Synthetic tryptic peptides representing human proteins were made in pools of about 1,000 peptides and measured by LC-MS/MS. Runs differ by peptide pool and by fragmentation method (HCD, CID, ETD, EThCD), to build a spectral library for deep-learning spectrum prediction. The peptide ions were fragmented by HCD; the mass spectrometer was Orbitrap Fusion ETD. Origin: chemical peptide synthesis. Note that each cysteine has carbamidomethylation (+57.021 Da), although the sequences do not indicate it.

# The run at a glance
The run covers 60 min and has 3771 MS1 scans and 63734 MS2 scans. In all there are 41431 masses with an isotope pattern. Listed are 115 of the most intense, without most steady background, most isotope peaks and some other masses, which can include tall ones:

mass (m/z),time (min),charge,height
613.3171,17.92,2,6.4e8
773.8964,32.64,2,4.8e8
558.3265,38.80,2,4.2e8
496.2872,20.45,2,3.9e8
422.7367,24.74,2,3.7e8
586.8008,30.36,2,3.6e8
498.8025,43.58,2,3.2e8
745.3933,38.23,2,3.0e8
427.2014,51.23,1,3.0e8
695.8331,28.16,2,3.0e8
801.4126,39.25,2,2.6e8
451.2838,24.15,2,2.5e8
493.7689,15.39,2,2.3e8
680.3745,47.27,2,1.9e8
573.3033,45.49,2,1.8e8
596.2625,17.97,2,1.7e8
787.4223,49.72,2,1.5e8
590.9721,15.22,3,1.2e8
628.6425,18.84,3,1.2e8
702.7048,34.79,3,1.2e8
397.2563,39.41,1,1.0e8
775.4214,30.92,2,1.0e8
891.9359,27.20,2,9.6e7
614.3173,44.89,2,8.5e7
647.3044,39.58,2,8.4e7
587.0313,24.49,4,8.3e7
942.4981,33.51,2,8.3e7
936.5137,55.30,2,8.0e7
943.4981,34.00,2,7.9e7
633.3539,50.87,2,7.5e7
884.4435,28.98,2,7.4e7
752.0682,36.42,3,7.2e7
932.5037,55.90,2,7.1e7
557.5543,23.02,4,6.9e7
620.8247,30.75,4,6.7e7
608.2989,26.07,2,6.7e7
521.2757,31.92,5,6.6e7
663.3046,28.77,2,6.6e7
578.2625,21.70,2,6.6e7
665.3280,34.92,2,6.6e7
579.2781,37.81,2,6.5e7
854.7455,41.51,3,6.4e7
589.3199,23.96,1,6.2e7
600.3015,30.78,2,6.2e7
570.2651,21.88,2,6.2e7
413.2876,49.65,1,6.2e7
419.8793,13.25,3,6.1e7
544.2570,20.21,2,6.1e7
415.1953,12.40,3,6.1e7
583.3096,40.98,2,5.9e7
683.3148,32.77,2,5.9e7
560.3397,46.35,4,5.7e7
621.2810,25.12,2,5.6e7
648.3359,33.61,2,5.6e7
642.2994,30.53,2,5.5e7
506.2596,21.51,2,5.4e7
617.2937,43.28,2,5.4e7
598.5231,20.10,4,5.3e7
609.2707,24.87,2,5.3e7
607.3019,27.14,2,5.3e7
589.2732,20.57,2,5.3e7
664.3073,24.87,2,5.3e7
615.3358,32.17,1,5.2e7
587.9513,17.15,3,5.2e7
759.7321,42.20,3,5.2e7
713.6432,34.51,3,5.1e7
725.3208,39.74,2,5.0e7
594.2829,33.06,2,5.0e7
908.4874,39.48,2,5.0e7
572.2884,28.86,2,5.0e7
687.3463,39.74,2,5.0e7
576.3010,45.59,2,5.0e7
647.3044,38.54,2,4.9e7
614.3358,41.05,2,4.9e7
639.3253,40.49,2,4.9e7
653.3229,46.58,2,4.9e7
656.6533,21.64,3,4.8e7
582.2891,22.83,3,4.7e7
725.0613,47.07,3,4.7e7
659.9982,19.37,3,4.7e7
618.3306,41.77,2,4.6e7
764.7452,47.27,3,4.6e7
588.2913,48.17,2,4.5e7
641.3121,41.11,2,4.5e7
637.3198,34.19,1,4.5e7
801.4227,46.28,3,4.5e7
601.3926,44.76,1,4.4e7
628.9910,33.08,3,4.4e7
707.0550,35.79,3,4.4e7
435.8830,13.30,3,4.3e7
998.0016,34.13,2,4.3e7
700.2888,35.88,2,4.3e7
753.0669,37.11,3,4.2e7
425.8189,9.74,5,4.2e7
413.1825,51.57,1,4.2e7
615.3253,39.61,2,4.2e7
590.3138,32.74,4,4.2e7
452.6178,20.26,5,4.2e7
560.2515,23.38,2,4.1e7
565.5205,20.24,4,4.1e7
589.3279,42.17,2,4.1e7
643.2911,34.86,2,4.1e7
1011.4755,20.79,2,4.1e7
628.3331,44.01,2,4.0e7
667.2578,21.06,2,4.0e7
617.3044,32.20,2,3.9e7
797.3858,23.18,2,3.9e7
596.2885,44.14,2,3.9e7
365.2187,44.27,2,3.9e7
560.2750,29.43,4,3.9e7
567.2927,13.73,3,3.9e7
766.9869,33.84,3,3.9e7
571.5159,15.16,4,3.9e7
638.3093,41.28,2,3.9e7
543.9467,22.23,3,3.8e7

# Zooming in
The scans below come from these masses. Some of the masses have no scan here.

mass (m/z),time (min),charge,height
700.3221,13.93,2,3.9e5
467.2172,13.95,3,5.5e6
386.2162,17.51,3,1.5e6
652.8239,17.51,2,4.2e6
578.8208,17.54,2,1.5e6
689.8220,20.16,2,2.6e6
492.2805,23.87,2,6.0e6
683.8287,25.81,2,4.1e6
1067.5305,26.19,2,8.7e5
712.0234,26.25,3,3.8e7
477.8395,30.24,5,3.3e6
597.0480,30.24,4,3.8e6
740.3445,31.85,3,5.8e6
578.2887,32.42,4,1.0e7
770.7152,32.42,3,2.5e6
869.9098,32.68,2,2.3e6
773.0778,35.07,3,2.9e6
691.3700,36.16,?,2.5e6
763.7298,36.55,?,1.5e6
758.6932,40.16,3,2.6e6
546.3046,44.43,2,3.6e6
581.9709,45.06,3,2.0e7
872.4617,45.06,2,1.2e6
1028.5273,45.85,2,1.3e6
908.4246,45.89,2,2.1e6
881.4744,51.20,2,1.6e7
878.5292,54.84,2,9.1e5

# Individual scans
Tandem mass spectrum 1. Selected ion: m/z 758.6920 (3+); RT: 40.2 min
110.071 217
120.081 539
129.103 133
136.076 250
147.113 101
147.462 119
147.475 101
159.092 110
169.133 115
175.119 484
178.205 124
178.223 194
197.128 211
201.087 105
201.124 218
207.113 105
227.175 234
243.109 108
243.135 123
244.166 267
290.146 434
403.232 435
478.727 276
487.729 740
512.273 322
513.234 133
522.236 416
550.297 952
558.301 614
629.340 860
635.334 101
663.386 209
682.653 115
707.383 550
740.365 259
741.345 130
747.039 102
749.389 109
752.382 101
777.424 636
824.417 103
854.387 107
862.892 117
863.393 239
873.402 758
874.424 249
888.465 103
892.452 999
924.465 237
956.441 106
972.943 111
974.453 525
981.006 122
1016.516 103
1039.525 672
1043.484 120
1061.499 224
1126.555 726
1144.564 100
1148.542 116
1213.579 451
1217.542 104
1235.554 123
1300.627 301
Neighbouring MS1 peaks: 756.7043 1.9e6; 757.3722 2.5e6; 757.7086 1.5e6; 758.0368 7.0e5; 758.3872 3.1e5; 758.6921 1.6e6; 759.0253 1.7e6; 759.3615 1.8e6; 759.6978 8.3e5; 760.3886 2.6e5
Annotated peaks: 120.081 = b2-NH3++; 175.119 = y1; 201.087 = int. AE; 207.113 = b4-NH3++; 290.146 = y2; 403.232 = y3; 478.727 = b9-H2O++; 487.729 = b9++; 522.236 = b10-H2O++; 550.297 = y4; 558.301 = b5; 629.340 = b6; 663.386 = y5; 740.365 = b7-H2O; 741.345 = b7-NH3; 777.424 = y6; 854.387 = b16-NH3++; 862.892 = b16++; 863.393 = b16++ isotope; 873.402 = b8; 892.452 = y7; 956.441 = b9-H2O; 974.453 = b9; 1039.525 = y8; 1043.484 = b10-H2O; 1061.499 = b10; 1126.555 = y9; 1213.579 = y10; 1217.542 = b12-H2O; 1235.554 = b12; 1300.627 = y11
Peptide call: RVSSQAEDTSSSFDNLFIDR
Chance of being right: 99%

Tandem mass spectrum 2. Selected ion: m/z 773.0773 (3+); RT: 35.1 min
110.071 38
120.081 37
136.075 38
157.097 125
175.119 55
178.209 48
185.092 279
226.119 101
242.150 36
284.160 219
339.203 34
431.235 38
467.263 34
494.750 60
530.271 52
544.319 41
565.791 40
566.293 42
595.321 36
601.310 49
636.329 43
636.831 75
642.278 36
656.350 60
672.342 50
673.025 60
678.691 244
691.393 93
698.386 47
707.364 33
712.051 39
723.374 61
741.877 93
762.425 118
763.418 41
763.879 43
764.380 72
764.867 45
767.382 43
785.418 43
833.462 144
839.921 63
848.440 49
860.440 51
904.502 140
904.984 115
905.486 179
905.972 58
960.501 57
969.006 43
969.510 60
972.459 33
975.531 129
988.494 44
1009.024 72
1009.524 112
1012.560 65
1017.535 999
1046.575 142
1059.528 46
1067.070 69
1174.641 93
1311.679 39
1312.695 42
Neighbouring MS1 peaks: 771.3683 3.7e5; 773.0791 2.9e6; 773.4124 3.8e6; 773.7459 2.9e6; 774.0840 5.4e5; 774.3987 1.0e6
Annotated peaks: 110.071 = immonium H; 120.081 = immonium F; 157.097 = int. SP-CO; 175.119 = y1; 185.092 = int. SP; 226.119 = int. PQ; 242.150 = int. QL; 284.160 = b3; 339.203 = int. PQL; 431.235 = y3; 467.263 = int. PQLQ; 544.319 = y4; 595.321 = int. PQLQQ; 636.329 = b11++; 656.350 = y12++; 678.691 = y18+++; 691.393 = y5; 707.364 = b13++; 723.374 = int. PQLQQQ; 762.425 = y6; 763.418 = y6 isotope; 833.462 = y7; 839.921 = y15-NH3++; 848.440 = y15++; 904.502 = y8; 904.984 = y16++; 905.486 = y16++ isotope; 960.501 = y17-NH3++; 969.006 = y17++; 969.510 = y17++ isotope; 975.531 = y9; 1009.024 = y18-NH3++; 1009.524 = y18-NH3++ isotope; 1017.535 = y18++; 1046.575 = y10; 1174.641 = y11; 1311.679 = y12; 1312.695 = y12 isotope
Peptide call: PVSPQLQQQHQAAAAAFLQQR
Chance of being right: 95%

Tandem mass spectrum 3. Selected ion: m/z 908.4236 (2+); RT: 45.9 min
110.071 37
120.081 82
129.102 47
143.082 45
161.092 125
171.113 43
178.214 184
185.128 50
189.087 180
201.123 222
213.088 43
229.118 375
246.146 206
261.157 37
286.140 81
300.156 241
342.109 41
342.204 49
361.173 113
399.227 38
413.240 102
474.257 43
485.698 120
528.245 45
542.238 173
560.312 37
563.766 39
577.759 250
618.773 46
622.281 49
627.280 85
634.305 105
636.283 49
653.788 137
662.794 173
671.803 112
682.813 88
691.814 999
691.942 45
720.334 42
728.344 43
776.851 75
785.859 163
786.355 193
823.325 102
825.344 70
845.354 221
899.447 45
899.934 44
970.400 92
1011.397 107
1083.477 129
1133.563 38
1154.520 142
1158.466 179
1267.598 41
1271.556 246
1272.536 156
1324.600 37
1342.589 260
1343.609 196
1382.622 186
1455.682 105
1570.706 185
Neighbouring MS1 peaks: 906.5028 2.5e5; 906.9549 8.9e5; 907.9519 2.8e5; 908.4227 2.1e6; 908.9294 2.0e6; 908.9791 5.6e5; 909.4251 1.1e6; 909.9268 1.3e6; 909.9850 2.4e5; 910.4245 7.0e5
Annotated peaks: 110.071 = immonium H; 120.081 = immonium F; 161.092 = a2; 189.087 = b2; 246.146 = y3; 286.140 = b3; 300.156 = int. ALD; 342.204 = int. LDL; 361.173 = y4; 399.227 = int. LDLG; 413.240 = int. LALD; 474.257 = y5; 627.280 = b12-H2O++; 636.283 = b12++; 662.794 = b13-H2O++; 671.803 = b13++; 728.344 = b14++; 776.851 = b15-H2O++; 785.859 = b15++; 786.355 = b15++ isotope; 825.344 = b8; 1011.397 = b10; 1158.466 = b11; 1271.556 = b12; 1342.589 = b13; 1343.609 = b13 isotope; 1455.682 = b14; 1570.706 = b15
Peptide call: STPDGTEHGEFLALDLGG
Chance of being right: 99%

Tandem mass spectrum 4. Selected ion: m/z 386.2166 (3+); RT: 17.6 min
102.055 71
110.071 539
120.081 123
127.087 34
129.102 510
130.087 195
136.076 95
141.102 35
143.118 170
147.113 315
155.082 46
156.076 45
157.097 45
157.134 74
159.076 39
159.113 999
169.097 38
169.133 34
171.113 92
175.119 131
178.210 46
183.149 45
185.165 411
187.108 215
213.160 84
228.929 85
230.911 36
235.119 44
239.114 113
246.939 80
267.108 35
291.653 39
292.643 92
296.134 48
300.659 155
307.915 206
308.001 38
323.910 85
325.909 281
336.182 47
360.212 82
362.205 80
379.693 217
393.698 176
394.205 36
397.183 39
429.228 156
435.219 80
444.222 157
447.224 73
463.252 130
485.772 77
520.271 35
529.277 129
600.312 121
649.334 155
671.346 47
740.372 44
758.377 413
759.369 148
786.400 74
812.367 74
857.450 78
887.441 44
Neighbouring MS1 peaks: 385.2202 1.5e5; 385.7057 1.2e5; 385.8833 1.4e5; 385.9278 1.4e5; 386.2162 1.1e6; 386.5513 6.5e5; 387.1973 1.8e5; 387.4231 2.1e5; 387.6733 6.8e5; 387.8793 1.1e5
Annotated peaks: 110.071 = immonium H; 129.102 = y1-H2O; 130.087 = y1-NH3; 147.113 = y1; 159.076 = int. SA; 159.113 = a2; 169.097 = b2-H2O; 185.165 = int. VL-CO; 187.108 = b2; 213.160 = int. VL; 239.114 = int. HT; 291.653 = y6-H2O++; 296.134 = int. SAH; 300.659 = y6++; 336.182 = y7++; 362.205 = y4; 379.693 = y8++; 397.183 = int. SAHT; 429.228 = y9++; 463.252 = y5; 485.772 = y10++; 600.312 = y6; 671.346 = y7; 740.372 = y8-H2O; 758.377 = y8; 759.369 = y8 isotope; 857.450 = y9
Peptide call: SVLVSAHTSAGK
Chance of being right: 99%

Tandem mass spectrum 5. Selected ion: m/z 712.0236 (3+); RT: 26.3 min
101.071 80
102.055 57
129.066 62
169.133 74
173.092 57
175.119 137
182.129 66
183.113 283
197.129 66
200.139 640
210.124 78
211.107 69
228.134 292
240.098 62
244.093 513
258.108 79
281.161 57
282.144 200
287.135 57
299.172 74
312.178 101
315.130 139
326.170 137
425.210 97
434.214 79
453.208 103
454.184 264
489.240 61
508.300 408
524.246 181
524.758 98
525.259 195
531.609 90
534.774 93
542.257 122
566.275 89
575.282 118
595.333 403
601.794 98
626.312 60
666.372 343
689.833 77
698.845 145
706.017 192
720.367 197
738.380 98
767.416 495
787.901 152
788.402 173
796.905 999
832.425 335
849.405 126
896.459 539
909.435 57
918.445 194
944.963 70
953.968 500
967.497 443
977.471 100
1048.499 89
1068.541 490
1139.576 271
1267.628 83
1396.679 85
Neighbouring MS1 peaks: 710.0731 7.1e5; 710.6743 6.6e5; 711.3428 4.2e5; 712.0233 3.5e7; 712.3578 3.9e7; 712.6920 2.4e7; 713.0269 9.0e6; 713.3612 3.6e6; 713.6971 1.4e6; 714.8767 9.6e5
Annotated peaks: 101.071 = a1; 102.055 = immonium E; 129.066 = int. AG; 169.133 = int. PV-CO; 173.092 = int. AT; 175.119 = y1; 197.129 = int. PV; 200.139 = a2; 210.124 = b2-H2O; 211.107 = b2-NH3; 228.134 = b2; 240.098 = int. EQ-H2O; 244.093 = int. AGD; 258.108 = int. EQ; 281.161 = b3-H2O; 282.144 = b3-NH3; 299.172 = b3; 312.178 = y2; 315.130 = int. AGDA; 326.170 = int. PVE; 453.208 = b5-H2O; 508.300 = y4; 524.246 = b6-H2O; 534.774 = y10++; 542.257 = b6; 595.333 = y5; 626.312 = int. PVEQAT; 666.372 = y6; 689.833 = y13-H2O++; 698.845 = y13++; 706.017 = parent-H2O+++; 720.367 = b8-H2O; 738.380 = b8; 767.416 = y7; 787.901 = y15-H2O++; 788.402 = y15-H2O++ isotope; 796.905 = y15++; 832.425 = y16++; 849.405 = b9-H2O; 896.459 = y8; 909.435 = y18-H2O++; 918.445 = y18++; 944.963 = y19-H2O++; 953.968 = y19++; 967.497 = y9; 977.471 = b10-H2O; 1048.499 = b11-H2O; 1068.541 = y10; 1139.576 = y11; 1396.679 = y13
Peptide call: QVAGDAPVEQATAETASPVHR
Chance of being right: 99%

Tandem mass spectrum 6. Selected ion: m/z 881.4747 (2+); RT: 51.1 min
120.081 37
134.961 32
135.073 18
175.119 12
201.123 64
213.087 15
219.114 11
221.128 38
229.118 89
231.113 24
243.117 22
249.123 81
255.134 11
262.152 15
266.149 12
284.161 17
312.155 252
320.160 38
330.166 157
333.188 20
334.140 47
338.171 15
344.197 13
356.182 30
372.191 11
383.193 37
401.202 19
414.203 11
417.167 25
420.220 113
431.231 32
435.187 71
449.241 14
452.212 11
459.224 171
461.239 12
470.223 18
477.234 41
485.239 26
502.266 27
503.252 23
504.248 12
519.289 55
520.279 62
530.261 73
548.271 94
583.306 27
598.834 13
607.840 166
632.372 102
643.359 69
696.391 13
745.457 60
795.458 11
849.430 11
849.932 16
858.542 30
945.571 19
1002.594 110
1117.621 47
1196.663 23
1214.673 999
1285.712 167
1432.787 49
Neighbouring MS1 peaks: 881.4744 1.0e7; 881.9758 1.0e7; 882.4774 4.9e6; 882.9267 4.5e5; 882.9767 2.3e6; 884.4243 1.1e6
Annotated peaks: 120.081 = immonium F; 175.119 = y1; 201.123 = a2; 213.087 = int. PD; 219.114 = int. FA; 221.128 = int. TF-CO; 229.118 = b2; 231.113 = int. TF-H2O; 249.123 = int. TF; 262.152 = y2; 312.155 = b3-H2O; 320.160 = int. TFA; 330.166 = b3; 333.188 = y3; 420.220 = y4; 449.241 = a4; 459.224 = b4-H2O; 470.223 = int. PDGSL; 477.234 = b4; 502.266 = y5-NH3; 519.289 = y5; 520.279 = a5; 530.261 = b5-H2O; 548.271 = b5; 583.306 = int. PDGSLI; 598.834 = y12-H2O++; 607.840 = y12++; 632.372 = y6; 643.359 = y13++; 745.457 = y7; 858.542 = y8; 945.571 = y9; 1002.594 = y10; 1117.621 = y11; 1196.663 = y12-H2O; 1214.673 = y12; 1285.712 = y13; 1432.787 = y14
Peptide call: DLTFAPDGSLILVSASR
Chance of being right: 99%

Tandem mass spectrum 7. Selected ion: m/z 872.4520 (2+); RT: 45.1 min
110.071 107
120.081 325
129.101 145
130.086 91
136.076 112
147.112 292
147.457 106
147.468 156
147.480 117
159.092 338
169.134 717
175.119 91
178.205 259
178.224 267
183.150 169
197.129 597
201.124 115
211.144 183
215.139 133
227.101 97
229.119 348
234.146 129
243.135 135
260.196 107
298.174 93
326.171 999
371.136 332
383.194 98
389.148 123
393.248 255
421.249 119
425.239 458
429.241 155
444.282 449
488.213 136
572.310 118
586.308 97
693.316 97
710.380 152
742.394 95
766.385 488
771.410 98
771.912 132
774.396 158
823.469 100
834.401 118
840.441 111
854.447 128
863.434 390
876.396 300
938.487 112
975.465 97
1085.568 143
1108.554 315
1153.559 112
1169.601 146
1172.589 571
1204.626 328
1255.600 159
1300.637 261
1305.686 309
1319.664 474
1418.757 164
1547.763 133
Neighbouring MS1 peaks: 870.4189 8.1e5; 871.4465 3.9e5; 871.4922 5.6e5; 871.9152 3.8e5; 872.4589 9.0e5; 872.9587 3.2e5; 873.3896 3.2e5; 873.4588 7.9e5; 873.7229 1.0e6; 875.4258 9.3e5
Annotated peaks: 110.071 = immonium H; 120.081 = immonium F; 129.101 = y1-H2O; 130.086 = y1-NH3; 147.112 = y1; 169.134 = a2; 183.150 = int. PL-CO; 197.129 = b2; 201.124 = int. LS; 211.144 = int. PL; 227.101 = int. EP; 229.119 = int. VE; 234.146 = y2; 298.174 = a3; 326.171 = b3; 425.239 = b4; 444.282 = y4; 572.310 = b5; 586.308 = b10++; 710.380 = y6; 774.396 = y13++; 823.469 = y7; 863.434 = parent-H2O++; 938.487 = y8; 1085.568 = y9; 1153.559 = b10-H2O; 1172.589 = y10; 1300.637 = b11; 1319.664 = y11; 1418.757 = y12; 1547.763 = y13
Peptide call: PVEVFSFDLHEPLSK
Chance of being right: 99%

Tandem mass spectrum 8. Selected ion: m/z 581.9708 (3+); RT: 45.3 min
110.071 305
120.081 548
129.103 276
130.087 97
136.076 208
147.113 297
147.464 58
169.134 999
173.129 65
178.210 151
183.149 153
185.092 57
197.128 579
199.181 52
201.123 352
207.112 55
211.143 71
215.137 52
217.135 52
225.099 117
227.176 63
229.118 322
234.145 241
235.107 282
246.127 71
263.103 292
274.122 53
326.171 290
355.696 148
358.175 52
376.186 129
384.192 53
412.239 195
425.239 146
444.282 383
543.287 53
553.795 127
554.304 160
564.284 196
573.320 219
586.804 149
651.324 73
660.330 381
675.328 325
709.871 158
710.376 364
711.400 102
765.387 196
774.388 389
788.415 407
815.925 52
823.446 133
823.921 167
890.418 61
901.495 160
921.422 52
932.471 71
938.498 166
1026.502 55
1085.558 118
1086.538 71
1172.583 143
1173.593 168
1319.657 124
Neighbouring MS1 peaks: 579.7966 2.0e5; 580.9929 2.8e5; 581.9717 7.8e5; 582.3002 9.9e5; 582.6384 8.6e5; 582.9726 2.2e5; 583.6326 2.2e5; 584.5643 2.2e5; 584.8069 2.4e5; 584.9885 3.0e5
Same neutral mass as scan 7, in a different charge state and at about the same time. Recurring here: scan 7's y2, y4, y6, y8, y9, y10, y11 and y13++.
Annotated peaks: 110.071 = immonium H; 120.081 = immonium F; 129.103 = y1-H2O; 130.087 = y1-NH3; 147.113 = y1; 169.134 = a2; 173.129 = int. LS-CO; 183.149 = int. PL-CO; 197.128 = b2; 201.123 = int. LS; 207.112 = int. FS-CO; 211.143 = int. PL; 229.118 = int. VE; 234.145 = y2; 235.107 = int. FS; 263.103 = int. FD; 326.171 = b3; 355.696 = y6++; 358.175 = int. EVF-H2O; 376.186 = int. EVF; 412.239 = y7++; 425.239 = b4; 444.282 = y4; 543.287 = y9++; 554.304 = b5-H2O; 573.320 = y5; 586.804 = y10++; 651.324 = y11-H2O++; 660.330 = y11++; 709.871 = y12++; 710.376 = y6; 765.387 = y13-H2O++; 774.388 = y13++; 788.415 = b7-H2O; 823.921 = y14++; 921.422 = b8; 938.498 = y8; 1085.558 = y9; 1172.583 = y10; 1173.593 = y10 isotope; 1319.657 = y11
Peptide call: PVEVFSFDLHEPLSK
Chance of being right: 99%

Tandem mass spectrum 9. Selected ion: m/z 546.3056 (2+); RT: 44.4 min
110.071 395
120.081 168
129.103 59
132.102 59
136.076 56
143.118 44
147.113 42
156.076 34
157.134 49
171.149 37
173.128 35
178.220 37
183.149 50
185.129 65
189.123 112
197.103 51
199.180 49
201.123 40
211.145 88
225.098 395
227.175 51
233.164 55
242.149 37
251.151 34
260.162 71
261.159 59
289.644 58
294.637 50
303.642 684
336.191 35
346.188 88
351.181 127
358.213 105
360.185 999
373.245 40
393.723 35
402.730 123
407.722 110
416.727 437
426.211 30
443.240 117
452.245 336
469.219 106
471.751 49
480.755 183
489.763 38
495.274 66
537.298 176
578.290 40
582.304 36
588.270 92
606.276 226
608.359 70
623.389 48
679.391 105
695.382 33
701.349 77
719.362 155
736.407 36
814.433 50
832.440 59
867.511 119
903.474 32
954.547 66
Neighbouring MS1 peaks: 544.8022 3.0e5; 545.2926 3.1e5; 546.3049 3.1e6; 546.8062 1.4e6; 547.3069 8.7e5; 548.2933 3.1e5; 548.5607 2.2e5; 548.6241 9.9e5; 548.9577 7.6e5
Annotated peaks: 110.071 = immonium H; 120.081 = immonium F; 132.102 = y1; 157.134 = int. LA-CO; 185.129 = int. LA; 189.123 = y2; 197.103 = a2; 199.180 = int. LL-CO; 225.098 = b2; 227.175 = int. LL; 242.149 = y3-H2O; 251.151 = int. HL; 260.162 = y3; 294.637 = b5-H2O++; 303.642 = b5++; 351.181 = b6-H2O++; 360.185 = b6++; 373.245 = y4; 407.722 = b7-H2O++; 416.727 = b7++; 443.240 = b8-H2O++; 452.245 = b8++; 469.219 = b4; 471.751 = b9-H2O++; 480.755 = b9++; 495.274 = int. PFHL; 537.298 = parent-H2O++; 578.290 = a5; 588.270 = b5-H2O; 606.276 = b5; 608.359 = int. PFHLL; 623.389 = y6; 679.391 = int. PFHLLA; 701.349 = b6-H2O; 719.362 = b6; 814.433 = b7-H2O; 832.440 = b7; 867.511 = y8; 903.474 = b8; 954.547 = y9
Peptide call: HSPFHLLAGL
Chance of being right: 99%

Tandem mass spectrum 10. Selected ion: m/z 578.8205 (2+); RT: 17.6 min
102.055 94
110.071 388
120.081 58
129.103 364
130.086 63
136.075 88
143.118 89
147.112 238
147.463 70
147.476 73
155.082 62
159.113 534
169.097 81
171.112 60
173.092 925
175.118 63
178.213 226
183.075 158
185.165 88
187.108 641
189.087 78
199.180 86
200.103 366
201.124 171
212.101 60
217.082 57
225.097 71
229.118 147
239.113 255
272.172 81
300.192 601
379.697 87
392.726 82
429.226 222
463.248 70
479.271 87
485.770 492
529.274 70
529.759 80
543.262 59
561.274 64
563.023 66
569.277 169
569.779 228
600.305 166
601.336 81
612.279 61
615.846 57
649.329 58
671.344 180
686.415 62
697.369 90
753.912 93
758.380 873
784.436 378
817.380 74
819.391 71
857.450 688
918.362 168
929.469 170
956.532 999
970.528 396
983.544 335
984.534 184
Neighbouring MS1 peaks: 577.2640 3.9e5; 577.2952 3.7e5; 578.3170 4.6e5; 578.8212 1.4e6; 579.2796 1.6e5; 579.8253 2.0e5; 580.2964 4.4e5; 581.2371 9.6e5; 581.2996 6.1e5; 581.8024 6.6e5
The same neutral mass as scan 4, in a different charge state and at about the same time. The peaks in common include scan 4's y5, y6, y7, y8, y8++, y9, y9++ and y10++.
Annotated peaks: 110.071 = immonium H; 129.103 = y1-H2O; 130.086 = y1-NH3; 147.112 = y1; 159.113 = a2; 169.097 = b2-H2O; 187.108 = b2; 189.087 = int. TS; 239.113 = int. HT; 300.192 = b3; 379.697 = y8++; 429.226 = y9++; 463.248 = y5; 485.770 = y10++; 600.305 = y6; 671.344 = y7; 758.380 = y8; 857.450 = y9; 970.528 = y10
Peptide call: SVLVSAHTSAGK
Chance of being right: 99%

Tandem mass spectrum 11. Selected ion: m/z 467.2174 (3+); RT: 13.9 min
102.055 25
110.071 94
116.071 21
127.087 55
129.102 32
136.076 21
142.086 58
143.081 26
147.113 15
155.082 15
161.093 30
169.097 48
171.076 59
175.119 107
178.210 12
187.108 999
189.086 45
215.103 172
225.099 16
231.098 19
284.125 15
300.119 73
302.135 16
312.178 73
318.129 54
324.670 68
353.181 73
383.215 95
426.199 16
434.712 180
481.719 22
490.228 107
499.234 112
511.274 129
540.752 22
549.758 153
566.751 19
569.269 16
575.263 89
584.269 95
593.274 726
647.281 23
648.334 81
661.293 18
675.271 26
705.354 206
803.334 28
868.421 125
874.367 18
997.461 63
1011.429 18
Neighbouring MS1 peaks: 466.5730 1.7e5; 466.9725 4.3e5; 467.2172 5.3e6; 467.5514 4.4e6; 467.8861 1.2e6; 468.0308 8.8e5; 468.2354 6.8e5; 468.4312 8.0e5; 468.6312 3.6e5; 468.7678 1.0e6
Annotated peaks: 102.055 = immonium E; 110.071 = immonium H; 136.076 = immonium Y; 161.093 = int. ST-CO; 171.076 = int. ST-H2O; 175.119 = y1; 187.108 = a2; 189.086 = int. ST; 215.103 = b2; 231.098 = int. TE; 284.125 = b3-H2O; 300.119 = int. STE-H2O; 302.135 = b3; 312.178 = y2; 318.129 = int. STE; 324.670 = y5++; 353.181 = y6++; 383.215 = y3; 426.199 = y7-NH3++; 434.712 = y7++; 490.228 = y8-H2O++; 499.234 = y8++; 511.274 = y4; 540.752 = y9-H2O++; 549.758 = y9++; 584.269 = y10-H2O++; 593.274 = y10++; 648.334 = y5; 705.354 = y6; 868.421 = y7; 997.461 = y8
Peptide call: DVSTEYGHQAHR
Chance of being right: 99%

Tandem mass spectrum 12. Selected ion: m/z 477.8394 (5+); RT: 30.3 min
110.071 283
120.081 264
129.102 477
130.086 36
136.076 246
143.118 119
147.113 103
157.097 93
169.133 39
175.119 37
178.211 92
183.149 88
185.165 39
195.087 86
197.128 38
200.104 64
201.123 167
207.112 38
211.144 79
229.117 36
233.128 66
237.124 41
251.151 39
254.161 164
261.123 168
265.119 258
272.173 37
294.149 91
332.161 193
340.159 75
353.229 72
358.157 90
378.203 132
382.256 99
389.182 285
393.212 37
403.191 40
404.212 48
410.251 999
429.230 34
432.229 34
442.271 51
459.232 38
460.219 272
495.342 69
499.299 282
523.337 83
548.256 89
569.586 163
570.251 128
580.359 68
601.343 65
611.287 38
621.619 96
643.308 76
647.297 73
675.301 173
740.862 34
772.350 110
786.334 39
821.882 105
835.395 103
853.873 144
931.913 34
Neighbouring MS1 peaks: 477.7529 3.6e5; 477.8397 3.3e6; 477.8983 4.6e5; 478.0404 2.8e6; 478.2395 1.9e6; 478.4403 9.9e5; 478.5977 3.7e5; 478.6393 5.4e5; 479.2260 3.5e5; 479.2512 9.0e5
Annotated peaks: 110.071 = immonium H; 120.081 = immonium F; 129.102 = y1-H2O; 130.086 = y1-NH3; 136.076 = immonium Y; 147.113 = y1; 157.097 = int. VG; 169.133 = int. PV-CO; 195.087 = int. GH; 197.128 = int. PV; 251.151 = int. HL; 254.161 = b2; 294.149 = y2; 353.229 = b3; 358.157 = int. YGH; 382.256 = a4; 389.182 = y9+++; 410.251 = b4; 495.342 = a5; 523.337 = b5; 569.586 = y14+++; 570.251 = y4; 580.359 = b6; 621.619 = y16+++; 643.308 = y11-CH4SO++; 675.301 = y11++; 772.350 = y13++; 786.334 = y6; 821.882 = y14-CH4SO++; 853.873 = y14++; 931.913 = y16++
Peptide call: RPVGIGVYGHPSHLESEFEM(ox)K
Chance of being right: 99%

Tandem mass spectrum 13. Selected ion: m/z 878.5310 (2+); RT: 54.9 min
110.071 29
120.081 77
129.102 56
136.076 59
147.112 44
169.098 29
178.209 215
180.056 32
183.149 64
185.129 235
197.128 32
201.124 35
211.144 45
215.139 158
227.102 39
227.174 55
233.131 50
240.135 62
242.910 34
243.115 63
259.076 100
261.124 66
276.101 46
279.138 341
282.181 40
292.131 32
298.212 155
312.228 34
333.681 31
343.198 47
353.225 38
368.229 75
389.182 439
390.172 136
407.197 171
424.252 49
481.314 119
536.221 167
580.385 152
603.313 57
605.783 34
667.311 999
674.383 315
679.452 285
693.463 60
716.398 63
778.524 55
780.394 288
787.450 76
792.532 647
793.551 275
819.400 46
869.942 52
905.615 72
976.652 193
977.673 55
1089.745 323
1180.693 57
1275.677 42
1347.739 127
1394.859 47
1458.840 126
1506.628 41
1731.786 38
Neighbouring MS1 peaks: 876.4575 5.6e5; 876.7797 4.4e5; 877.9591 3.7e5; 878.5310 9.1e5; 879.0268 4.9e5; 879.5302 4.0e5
Annotated peaks: 136.076 = immonium Y; 185.129 = b2; 215.139 = y2-CH4SO; 240.135 = int. PAA; 261.124 = y2-H2O; 279.138 = y2; 282.181 = int. AIP; 298.212 = b3; 312.228 = int. LVV; 343.198 = y3-CH4SO; 368.229 = int. PAAK; 389.182 = y3-H2O; 390.172 = y3-NH3; 407.197 = y3; 481.314 = int. PAAKL; 536.221 = int. PYQM(ox); 580.385 = int. PAAKLV; 603.313 = y5-CH4SO; 667.311 = y5; 716.398 = y6-CH4SO; 778.524 = b8; 780.394 = y6; 976.652 = b10; 1089.745 = b11; 1394.859 = y13-CH4SO; 1458.840 = y13
Peptide call: LAIPAAKLVVLPYQM(ox)L
Chance of being right: 90%

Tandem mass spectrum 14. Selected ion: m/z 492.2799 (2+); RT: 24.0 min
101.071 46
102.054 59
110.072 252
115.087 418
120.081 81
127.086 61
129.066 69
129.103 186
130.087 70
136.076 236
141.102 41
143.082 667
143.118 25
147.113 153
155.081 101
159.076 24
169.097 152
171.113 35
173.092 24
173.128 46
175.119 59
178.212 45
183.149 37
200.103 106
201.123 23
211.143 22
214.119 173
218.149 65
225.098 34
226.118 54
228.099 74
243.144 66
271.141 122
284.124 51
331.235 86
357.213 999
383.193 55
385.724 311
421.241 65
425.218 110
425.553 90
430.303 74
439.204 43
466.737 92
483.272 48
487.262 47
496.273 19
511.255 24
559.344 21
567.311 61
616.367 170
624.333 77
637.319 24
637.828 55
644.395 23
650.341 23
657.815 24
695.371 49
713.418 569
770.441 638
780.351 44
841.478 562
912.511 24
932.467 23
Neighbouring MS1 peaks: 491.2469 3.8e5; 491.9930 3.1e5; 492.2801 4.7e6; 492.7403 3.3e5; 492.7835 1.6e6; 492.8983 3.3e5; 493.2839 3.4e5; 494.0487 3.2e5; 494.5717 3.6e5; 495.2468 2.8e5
Annotated peaks: 101.071 = int. AG-CO; 102.054 = immonium E; 115.087 = a2; 127.086 = int. GP-CO; 129.066 = int. AG; 129.103 = y1-H2O; 130.087 = y1-NH3; 143.082 = b2; 147.113 = y1; 155.081 = int. GP; 200.103 = int. AAG; 201.123 = y2-NH3; 214.119 = b3; 218.149 = y2; 226.118 = int. AGP; 243.144 = a4; 271.141 = b4; 284.124 = int. PGE; 331.235 = y3; 357.213 = y7++; 383.193 = int. PGEV; 385.724 = y8++; 421.241 = y9++; 425.218 = b6; 430.303 = y4; 483.272 = parent-H2O++; 496.273 = int. PGEVL; 559.344 = y5; 567.311 = int. PGEVLA; 616.367 = y6; 713.418 = y7; 770.441 = y8; 841.478 = y9; 912.511 = y10
Peptide call: AAAGPGEVLAK
Chance of being right: 99%

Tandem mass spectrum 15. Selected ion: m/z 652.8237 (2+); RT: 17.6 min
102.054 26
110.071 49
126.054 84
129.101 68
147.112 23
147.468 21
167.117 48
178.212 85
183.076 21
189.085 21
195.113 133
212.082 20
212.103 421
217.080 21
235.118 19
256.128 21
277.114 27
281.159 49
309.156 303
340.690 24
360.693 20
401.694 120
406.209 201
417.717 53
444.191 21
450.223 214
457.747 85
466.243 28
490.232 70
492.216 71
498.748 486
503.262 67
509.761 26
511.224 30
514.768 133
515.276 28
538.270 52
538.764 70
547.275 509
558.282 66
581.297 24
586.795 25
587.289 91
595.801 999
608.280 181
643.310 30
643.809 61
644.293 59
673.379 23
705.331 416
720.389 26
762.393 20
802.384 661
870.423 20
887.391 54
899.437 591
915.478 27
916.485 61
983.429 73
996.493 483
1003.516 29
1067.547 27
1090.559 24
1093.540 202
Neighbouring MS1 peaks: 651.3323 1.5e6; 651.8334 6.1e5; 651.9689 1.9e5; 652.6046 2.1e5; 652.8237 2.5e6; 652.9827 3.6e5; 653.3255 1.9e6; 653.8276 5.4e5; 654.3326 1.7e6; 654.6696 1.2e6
Annotated peaks: 110.071 = immonium H; 167.117 = int. PP-CO; 195.113 = int. PP; 212.103 = b3; 235.118 = int. PH; 277.114 = y3; 281.159 = a4; 309.156 = b4; 401.694 = y8++; 406.209 = b5; 450.223 = y9++; 490.232 = y10-NH3++; 498.748 = y10++; 503.262 = b6; 511.224 = y5; 514.768 = b11++; 515.276 = b11++ isotope; 538.270 = y11-H2O++; 538.764 = y11-NH3++; 547.275 = y11++; 586.795 = y12-H2O++; 587.289 = y12-NH3++; 595.801 = y12++; 608.280 = y6; 705.331 = y7; 802.384 = y8; 899.437 = y9; 996.493 = y10; 1093.540 = y11
Peptide call: GGPPPPPPPPHNSG
Chance of being right: 99%

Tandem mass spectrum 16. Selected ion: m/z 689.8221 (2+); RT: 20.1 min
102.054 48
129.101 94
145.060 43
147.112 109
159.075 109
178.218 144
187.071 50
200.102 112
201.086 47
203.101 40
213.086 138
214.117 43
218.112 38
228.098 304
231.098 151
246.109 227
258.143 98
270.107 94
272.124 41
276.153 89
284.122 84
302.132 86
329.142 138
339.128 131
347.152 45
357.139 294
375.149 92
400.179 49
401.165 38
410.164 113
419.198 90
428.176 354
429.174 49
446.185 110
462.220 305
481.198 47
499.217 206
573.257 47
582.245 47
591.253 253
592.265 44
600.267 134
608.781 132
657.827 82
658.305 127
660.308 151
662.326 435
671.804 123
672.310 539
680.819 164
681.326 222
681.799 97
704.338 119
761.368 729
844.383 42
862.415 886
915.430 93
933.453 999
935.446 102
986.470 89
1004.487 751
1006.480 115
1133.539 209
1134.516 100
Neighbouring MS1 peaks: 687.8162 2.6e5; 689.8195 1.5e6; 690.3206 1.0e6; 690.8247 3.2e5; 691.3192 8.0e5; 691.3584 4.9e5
Annotated peaks: 102.054 = immonium E; 129.101 = y1-H2O; 145.060 = b2; 147.112 = y1; 159.075 = int. GT; 187.071 = int. EG; 201.086 = int. EA; 203.101 = int. TE-CO; 213.086 = int. TE-H2O; 218.112 = a3; 228.098 = b3-H2O; 231.098 = int. TE; 246.109 = b3; 258.143 = y2-H2O; 272.124 = int. EAA; 276.153 = y2; 284.122 = int. TEA-H2O; 302.132 = int. TEA; 347.152 = a4; 357.139 = b4-H2O; 375.149 = b4; 428.176 = b5-H2O; 429.174 = b5-H2O isotope; 446.185 = b5; 462.220 = y4; 499.217 = b6-H2O; 573.257 = y5-H2O; 591.253 = y5; 592.265 = y5 isotope; 600.267 = b7-H2O; 608.781 = y12-H2O++; 680.819 = parent-H2O++; 681.326 = parent-H2O++ isotope; 704.338 = y6; 761.368 = y7; 844.383 = y8-H2O; 862.415 = y8; 915.430 = y9-H2O; 933.453 = y9; 986.470 = y10-H2O; 1004.487 = y10; 1133.539 = y11
Peptide call: SGTEAATGLEGEEK
Chance of being right: 99%

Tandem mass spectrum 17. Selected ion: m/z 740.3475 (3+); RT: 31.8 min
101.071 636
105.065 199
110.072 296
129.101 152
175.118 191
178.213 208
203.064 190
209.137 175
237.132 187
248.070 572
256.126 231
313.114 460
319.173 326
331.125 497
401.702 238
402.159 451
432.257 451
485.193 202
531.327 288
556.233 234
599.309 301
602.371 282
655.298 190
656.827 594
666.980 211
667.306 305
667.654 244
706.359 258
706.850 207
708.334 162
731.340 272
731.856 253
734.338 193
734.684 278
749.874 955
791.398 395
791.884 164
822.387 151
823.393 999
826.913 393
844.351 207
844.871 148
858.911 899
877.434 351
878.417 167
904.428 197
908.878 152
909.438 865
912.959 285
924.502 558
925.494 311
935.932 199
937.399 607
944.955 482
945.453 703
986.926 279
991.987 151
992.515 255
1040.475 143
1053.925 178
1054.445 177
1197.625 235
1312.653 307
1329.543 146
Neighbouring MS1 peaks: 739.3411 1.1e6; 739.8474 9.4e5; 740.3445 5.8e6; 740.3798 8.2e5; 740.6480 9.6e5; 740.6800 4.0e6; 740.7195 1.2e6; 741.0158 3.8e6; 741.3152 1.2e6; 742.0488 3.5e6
Annotated peaks: 101.071 = immonium Q; 110.072 = immonium H; 175.118 = y1; 203.064 = b2; 313.114 = b3-H2O; 319.173 = y3; 331.125 = b3; 402.159 = b4; 432.257 = y4; 485.193 = b5-H2O; 531.327 = y5; 556.233 = b6-H2O; 599.309 = y11++; 602.371 = y6; 656.827 = y12++; 706.359 = y13++; 706.850 = y13++ isotope; 734.338 = parent-H2O+++; 734.684 = parent-H2O+++ isotope; 749.874 = y14++; 791.398 = y15-CH4SO++; 823.393 = y15++; 826.913 = y16-CH4SO++; 858.911 = y16++; 877.434 = y17-CH4SO++; 909.438 = y17++; 912.959 = y18-CH4SO++; 924.502 = y9; 925.494 = y9 isotope; 944.955 = y18++; 945.453 = y18++ isotope; 1197.625 = y11; 1312.653 = y12
Peptide call: DSQATAM(ox)SVDCLGQHAVLSGR
Chance of being right: 99%

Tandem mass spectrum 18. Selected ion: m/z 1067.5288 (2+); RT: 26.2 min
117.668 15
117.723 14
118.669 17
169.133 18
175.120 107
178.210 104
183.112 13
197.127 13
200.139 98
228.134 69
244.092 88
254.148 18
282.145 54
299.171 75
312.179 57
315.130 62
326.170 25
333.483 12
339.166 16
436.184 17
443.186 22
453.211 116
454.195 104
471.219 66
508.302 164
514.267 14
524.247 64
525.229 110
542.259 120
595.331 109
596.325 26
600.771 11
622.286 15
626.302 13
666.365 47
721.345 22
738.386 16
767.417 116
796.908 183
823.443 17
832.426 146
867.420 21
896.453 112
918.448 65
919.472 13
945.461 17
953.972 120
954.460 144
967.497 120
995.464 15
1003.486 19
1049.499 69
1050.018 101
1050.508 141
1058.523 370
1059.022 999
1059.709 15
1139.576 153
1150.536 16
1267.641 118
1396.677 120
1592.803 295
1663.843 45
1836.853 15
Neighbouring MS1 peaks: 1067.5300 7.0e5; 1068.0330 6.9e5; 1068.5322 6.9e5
Same neutral mass as scan 5, in a different charge state and at about the same time. Recurring here: that scan's y8, y9, y11, y13, y15++, y16++, y18++ and y19++.
Annotated peaks: 169.133 = int. PV-CO; 175.120 = y1; 197.127 = int. PV; 200.139 = a2; 228.134 = b2; 244.092 = int. AGD; 282.145 = b3-NH3; 299.171 = b3; 312.179 = y2; 315.130 = int. AGDA; 326.170 = int. PVE; 339.166 = b4-NH3; 453.211 = b5-H2O; 454.195 = b5-NH3; 471.219 = b5; 508.302 = y4; 514.267 = a6; 524.247 = b6-H2O; 525.229 = b6-NH3; 542.259 = b6; 595.331 = y5; 596.325 = y5 isotope; 622.286 = b7-NH3; 666.365 = y6; 721.345 = b8-NH3; 738.386 = b8; 767.417 = y7; 796.908 = y15++; 832.426 = y16++; 867.420 = b9; 896.453 = y8; 918.448 = y18++; 945.461 = y19-NH3++; 953.972 = y19++; 954.460 = y19++ isotope; 967.497 = y9; 995.464 = b10; 1003.486 = y20++; 1049.499 = b11-NH3; 1058.523 = parent-H2O++; 1059.022 = parent-NH3++; 1139.576 = y11; 1150.536 = b12-NH3; 1267.641 = y12; 1396.677 = y13; 1592.803 = y15; 1663.843 = y16
Peptide call: QVAGDAPVEQATAETASPVHR
Chance of being right: 99%

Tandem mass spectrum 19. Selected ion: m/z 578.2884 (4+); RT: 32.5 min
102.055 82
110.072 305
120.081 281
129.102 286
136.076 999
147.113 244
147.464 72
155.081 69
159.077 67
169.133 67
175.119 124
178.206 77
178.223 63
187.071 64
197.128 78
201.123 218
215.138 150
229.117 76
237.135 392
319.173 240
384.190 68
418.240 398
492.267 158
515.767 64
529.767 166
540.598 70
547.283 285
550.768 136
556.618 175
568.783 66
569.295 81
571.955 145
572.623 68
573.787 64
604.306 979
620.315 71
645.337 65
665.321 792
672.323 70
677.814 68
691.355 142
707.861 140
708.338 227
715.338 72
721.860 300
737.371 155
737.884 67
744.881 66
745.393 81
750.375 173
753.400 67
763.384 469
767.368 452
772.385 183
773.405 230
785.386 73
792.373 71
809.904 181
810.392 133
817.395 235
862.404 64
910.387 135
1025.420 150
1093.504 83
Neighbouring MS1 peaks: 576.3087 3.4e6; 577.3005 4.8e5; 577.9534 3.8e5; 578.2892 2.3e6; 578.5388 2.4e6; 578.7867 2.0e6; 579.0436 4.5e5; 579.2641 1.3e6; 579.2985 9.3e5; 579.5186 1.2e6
Annotated peaks: 102.055 = immonium E; 110.072 = immonium H; 136.076 = immonium Y; 159.077 = int. SA; 169.133 = int. PV-CO; 175.119 = y1; 187.071 = int. GE; 197.128 = int. PV; 201.123 = int. DL-CO; 215.138 = int. LT; 229.117 = int. DL; 237.135 = b2; 319.173 = y3; 384.190 = y7++; 418.240 = y4; 529.767 = b10++; 547.283 = y5; 573.787 = parent-H2O++++; 604.306 = y6; 665.321 = b13++; 721.860 = b14++; 763.384 = b15-H2O++; 767.368 = y7; 772.385 = b15++; 862.404 = b8
Peptide call: VHCSALGHPVVGDLTYGEVSGR
Chance of being right: 99%

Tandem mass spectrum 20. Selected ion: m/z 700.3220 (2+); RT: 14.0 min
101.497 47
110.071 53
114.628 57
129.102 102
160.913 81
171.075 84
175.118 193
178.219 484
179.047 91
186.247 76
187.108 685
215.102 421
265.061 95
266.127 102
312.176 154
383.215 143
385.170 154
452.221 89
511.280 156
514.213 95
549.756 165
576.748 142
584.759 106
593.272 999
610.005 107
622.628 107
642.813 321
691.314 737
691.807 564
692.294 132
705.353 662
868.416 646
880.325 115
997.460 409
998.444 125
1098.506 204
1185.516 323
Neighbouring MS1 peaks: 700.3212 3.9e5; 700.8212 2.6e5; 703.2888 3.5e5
Same neutral mass as scan 11, at another charge and at about the same time. The peaks in common include that scan's y1, y2, y3, y6, y7, y8, y9++ and y10++.
Annotated peaks: 110.071 = immonium H; 175.118 = y1; 187.108 = a2; 215.102 = b2; 266.127 = int. HQ; 312.176 = y2; 383.215 = y3; 385.170 = b4-H2O; 514.213 = b5-H2O; 549.756 = y9++; 584.759 = y10-NH3++; 593.272 = y10++; 642.813 = y11++; 691.314 = parent-H2O++; 691.807 = parent-NH3++; 705.353 = y6; 868.416 = y7; 997.460 = y8; 1098.506 = y9
Peptide call: DVSTEYGHQAHR
Chance of being right: 99%

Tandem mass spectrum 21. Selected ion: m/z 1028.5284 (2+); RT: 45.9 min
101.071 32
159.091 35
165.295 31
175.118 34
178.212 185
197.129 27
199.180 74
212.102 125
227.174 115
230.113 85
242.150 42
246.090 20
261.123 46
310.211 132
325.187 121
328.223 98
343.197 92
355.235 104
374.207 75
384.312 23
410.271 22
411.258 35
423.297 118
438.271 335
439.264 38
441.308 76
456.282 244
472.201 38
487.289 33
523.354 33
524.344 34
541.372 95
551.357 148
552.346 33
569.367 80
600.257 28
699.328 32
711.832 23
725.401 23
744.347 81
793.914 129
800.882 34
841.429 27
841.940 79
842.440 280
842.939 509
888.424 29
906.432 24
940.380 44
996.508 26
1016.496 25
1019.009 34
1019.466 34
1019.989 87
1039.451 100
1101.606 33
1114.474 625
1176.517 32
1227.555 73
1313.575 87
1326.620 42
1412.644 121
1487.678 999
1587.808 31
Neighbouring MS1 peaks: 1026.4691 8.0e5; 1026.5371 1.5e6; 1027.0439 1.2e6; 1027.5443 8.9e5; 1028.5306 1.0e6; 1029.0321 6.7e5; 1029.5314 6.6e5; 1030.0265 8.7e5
Annotated peaks: 101.071 = immonium Q; 199.180 = a2; 212.102 = int. QT-H2O; 227.174 = b2; 230.113 = int. QT; 242.150 = int. LQ; 261.123 = int. PY; 325.187 = int. LQT-H2O; 343.197 = int. LQT; 355.235 = b3; 374.207 = int. LPY; 438.271 = b4-H2O; 439.264 = b4-NH3; 456.282 = b4; 472.201 = y4; 487.289 = int. LPYL; 541.372 = a5; 551.357 = b5-H2O; 552.346 = b5-NH3; 569.367 = b5; 600.257 = y5; 699.328 = y6; 744.347 = y13++; 800.882 = y14++; 906.432 = y16-H2O++; 1019.989 = parent-NH3++; 1114.474 = y10; 1227.555 = y11; 1487.678 = y13
Peptide call: LLQTLPYLPSCAVQCHVG
Chance of being right: 90%

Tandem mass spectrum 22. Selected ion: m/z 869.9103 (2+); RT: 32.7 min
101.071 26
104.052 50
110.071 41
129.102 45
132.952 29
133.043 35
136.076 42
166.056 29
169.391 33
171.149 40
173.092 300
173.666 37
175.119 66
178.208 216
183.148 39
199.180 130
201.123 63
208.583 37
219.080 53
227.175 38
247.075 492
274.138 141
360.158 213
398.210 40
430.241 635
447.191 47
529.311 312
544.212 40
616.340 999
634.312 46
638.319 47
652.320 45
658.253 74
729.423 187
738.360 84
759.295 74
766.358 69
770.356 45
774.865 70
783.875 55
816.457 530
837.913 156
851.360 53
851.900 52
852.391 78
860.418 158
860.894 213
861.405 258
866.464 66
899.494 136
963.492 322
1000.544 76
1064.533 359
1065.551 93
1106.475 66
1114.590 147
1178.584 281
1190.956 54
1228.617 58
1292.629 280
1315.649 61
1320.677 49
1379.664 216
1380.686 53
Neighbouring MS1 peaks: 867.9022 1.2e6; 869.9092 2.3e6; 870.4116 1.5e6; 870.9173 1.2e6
Annotated peaks: 104.052 = immonium M; 173.092 = y2; 201.123 = int. LS; 219.080 = a2; 247.075 = b2; 274.138 = y3; 360.158 = b3; 430.241 = y4; 447.191 = b4; 529.311 = y5; 544.212 = b5-NH3; 616.340 = y6; 658.253 = b6-NH3; 729.423 = y7; 738.360 = y14-NH3++; 759.295 = b7-NH3; 774.865 = b14-H2O++; 783.875 = b14++; 816.457 = y8; 837.913 = parent-CH4SO++; 860.894 = parent-H2O++; 861.405 = parent-NH3++; 899.494 = y9-CH4SO; 963.492 = y9; 1000.544 = y10-CH4SO; 1064.533 = y10; 1065.551 = y10 isotope; 1114.590 = y11-CH4SO; 1178.584 = y11; 1228.617 = y12-CH4SO; 1292.629 = y12; 1315.649 = y13-CH4SO; 1379.664 = y13; 1380.686 = y13 isotope
Peptide call: MDLSNNTM(ox)SLSVRTPG
Chance of being right: 99%

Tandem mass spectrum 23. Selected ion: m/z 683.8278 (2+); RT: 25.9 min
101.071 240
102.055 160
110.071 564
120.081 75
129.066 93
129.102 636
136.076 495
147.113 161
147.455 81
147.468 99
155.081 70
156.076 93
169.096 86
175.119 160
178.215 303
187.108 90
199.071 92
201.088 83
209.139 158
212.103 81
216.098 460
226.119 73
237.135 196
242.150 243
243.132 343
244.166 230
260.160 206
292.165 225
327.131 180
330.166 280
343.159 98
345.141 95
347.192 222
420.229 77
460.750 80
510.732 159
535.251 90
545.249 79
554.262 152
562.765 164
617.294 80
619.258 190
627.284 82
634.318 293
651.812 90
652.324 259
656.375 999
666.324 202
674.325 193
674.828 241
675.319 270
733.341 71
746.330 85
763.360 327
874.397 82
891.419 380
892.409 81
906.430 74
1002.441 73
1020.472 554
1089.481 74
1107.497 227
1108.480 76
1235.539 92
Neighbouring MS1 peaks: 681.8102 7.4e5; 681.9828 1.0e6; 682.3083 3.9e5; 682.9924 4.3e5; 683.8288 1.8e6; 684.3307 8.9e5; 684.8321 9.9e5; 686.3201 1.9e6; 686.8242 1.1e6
Annotated peaks: 101.071 = immonium Q; 102.055 = immonium E; 129.066 = int. GA; 136.076 = immonium Y; 201.088 = int. AE; 216.098 = int. SQ; 242.150 = y2-H2O; 243.132 = y2-NH3; 260.160 = y2; 292.165 = b2; 327.131 = int. ESQ-H2O; 330.166 = y3-NH3; 343.159 = int. QDV; 345.141 = int. ESQ; 347.192 = y3; 420.229 = b3; 510.732 = b9++; 535.251 = b4; 545.249 = b10-H2O++; 617.294 = b5-NH3; 634.318 = b5; 674.828 = parent-H2O++; 675.319 = parent-NH3++; 733.341 = y7; 746.330 = b6-NH3; 763.360 = b6; 874.397 = b8-NH3; 891.419 = b8; 892.409 = b8 isotope; 1002.441 = b9-H2O; 1020.472 = b9; 1089.481 = b10-H2O; 1107.497 = b10; 1235.539 = b11
Peptide call: YKQDVEGAESQL
Chance of being right: 98%

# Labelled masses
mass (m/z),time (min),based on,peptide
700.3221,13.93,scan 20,DVSTEYGHQAHR
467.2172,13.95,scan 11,DVSTEYGHQAHR
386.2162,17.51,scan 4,SVLVSAHTSAGK
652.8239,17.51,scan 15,GGPPPPPPPPHNSG
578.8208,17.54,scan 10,SVLVSAHTSAGK
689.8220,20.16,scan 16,SGTEAATGLEGEEK
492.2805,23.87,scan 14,AAAGPGEVLAK
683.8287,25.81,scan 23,YKQDVEGAESQL
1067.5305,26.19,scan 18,QVAGDAPVEQATAETASPVHR
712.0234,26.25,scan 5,QVAGDAPVEQATAETASPVHR
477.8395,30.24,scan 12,RPVGIGVYGHPSHLESEFEM(ox)K
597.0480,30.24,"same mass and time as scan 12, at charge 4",RPVGIGVYGHPSHLESEFEM(ox)K
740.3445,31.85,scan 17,DSQATAM(ox)SVDCLGQHAVLSGR
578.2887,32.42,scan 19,VHCSALGHPVVGDLTYGEVSGR
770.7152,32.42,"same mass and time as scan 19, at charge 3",VHCSALGHPVVGDLTYGEVSGR
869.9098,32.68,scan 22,MDLSNNTM(ox)SLSVRTPG
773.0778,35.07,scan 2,PVSPQLQQQHQAAAAAFLQQR
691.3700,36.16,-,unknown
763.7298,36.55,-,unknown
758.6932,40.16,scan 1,RVSSQAEDTSSSFDNLFIDR
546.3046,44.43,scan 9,HSPFHLLAGL
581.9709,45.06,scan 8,PVEVFSFDLHEPLSK
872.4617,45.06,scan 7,PVEVFSFDLHEPLSK
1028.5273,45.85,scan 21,LLQTLPYLPSCAVQCHVG
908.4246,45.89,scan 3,STPDGTEHGEFLALDLGG
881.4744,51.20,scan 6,DLTFAPDGSLILVSASR
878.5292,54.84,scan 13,LAIPAAKLVVLPYQM(ox)L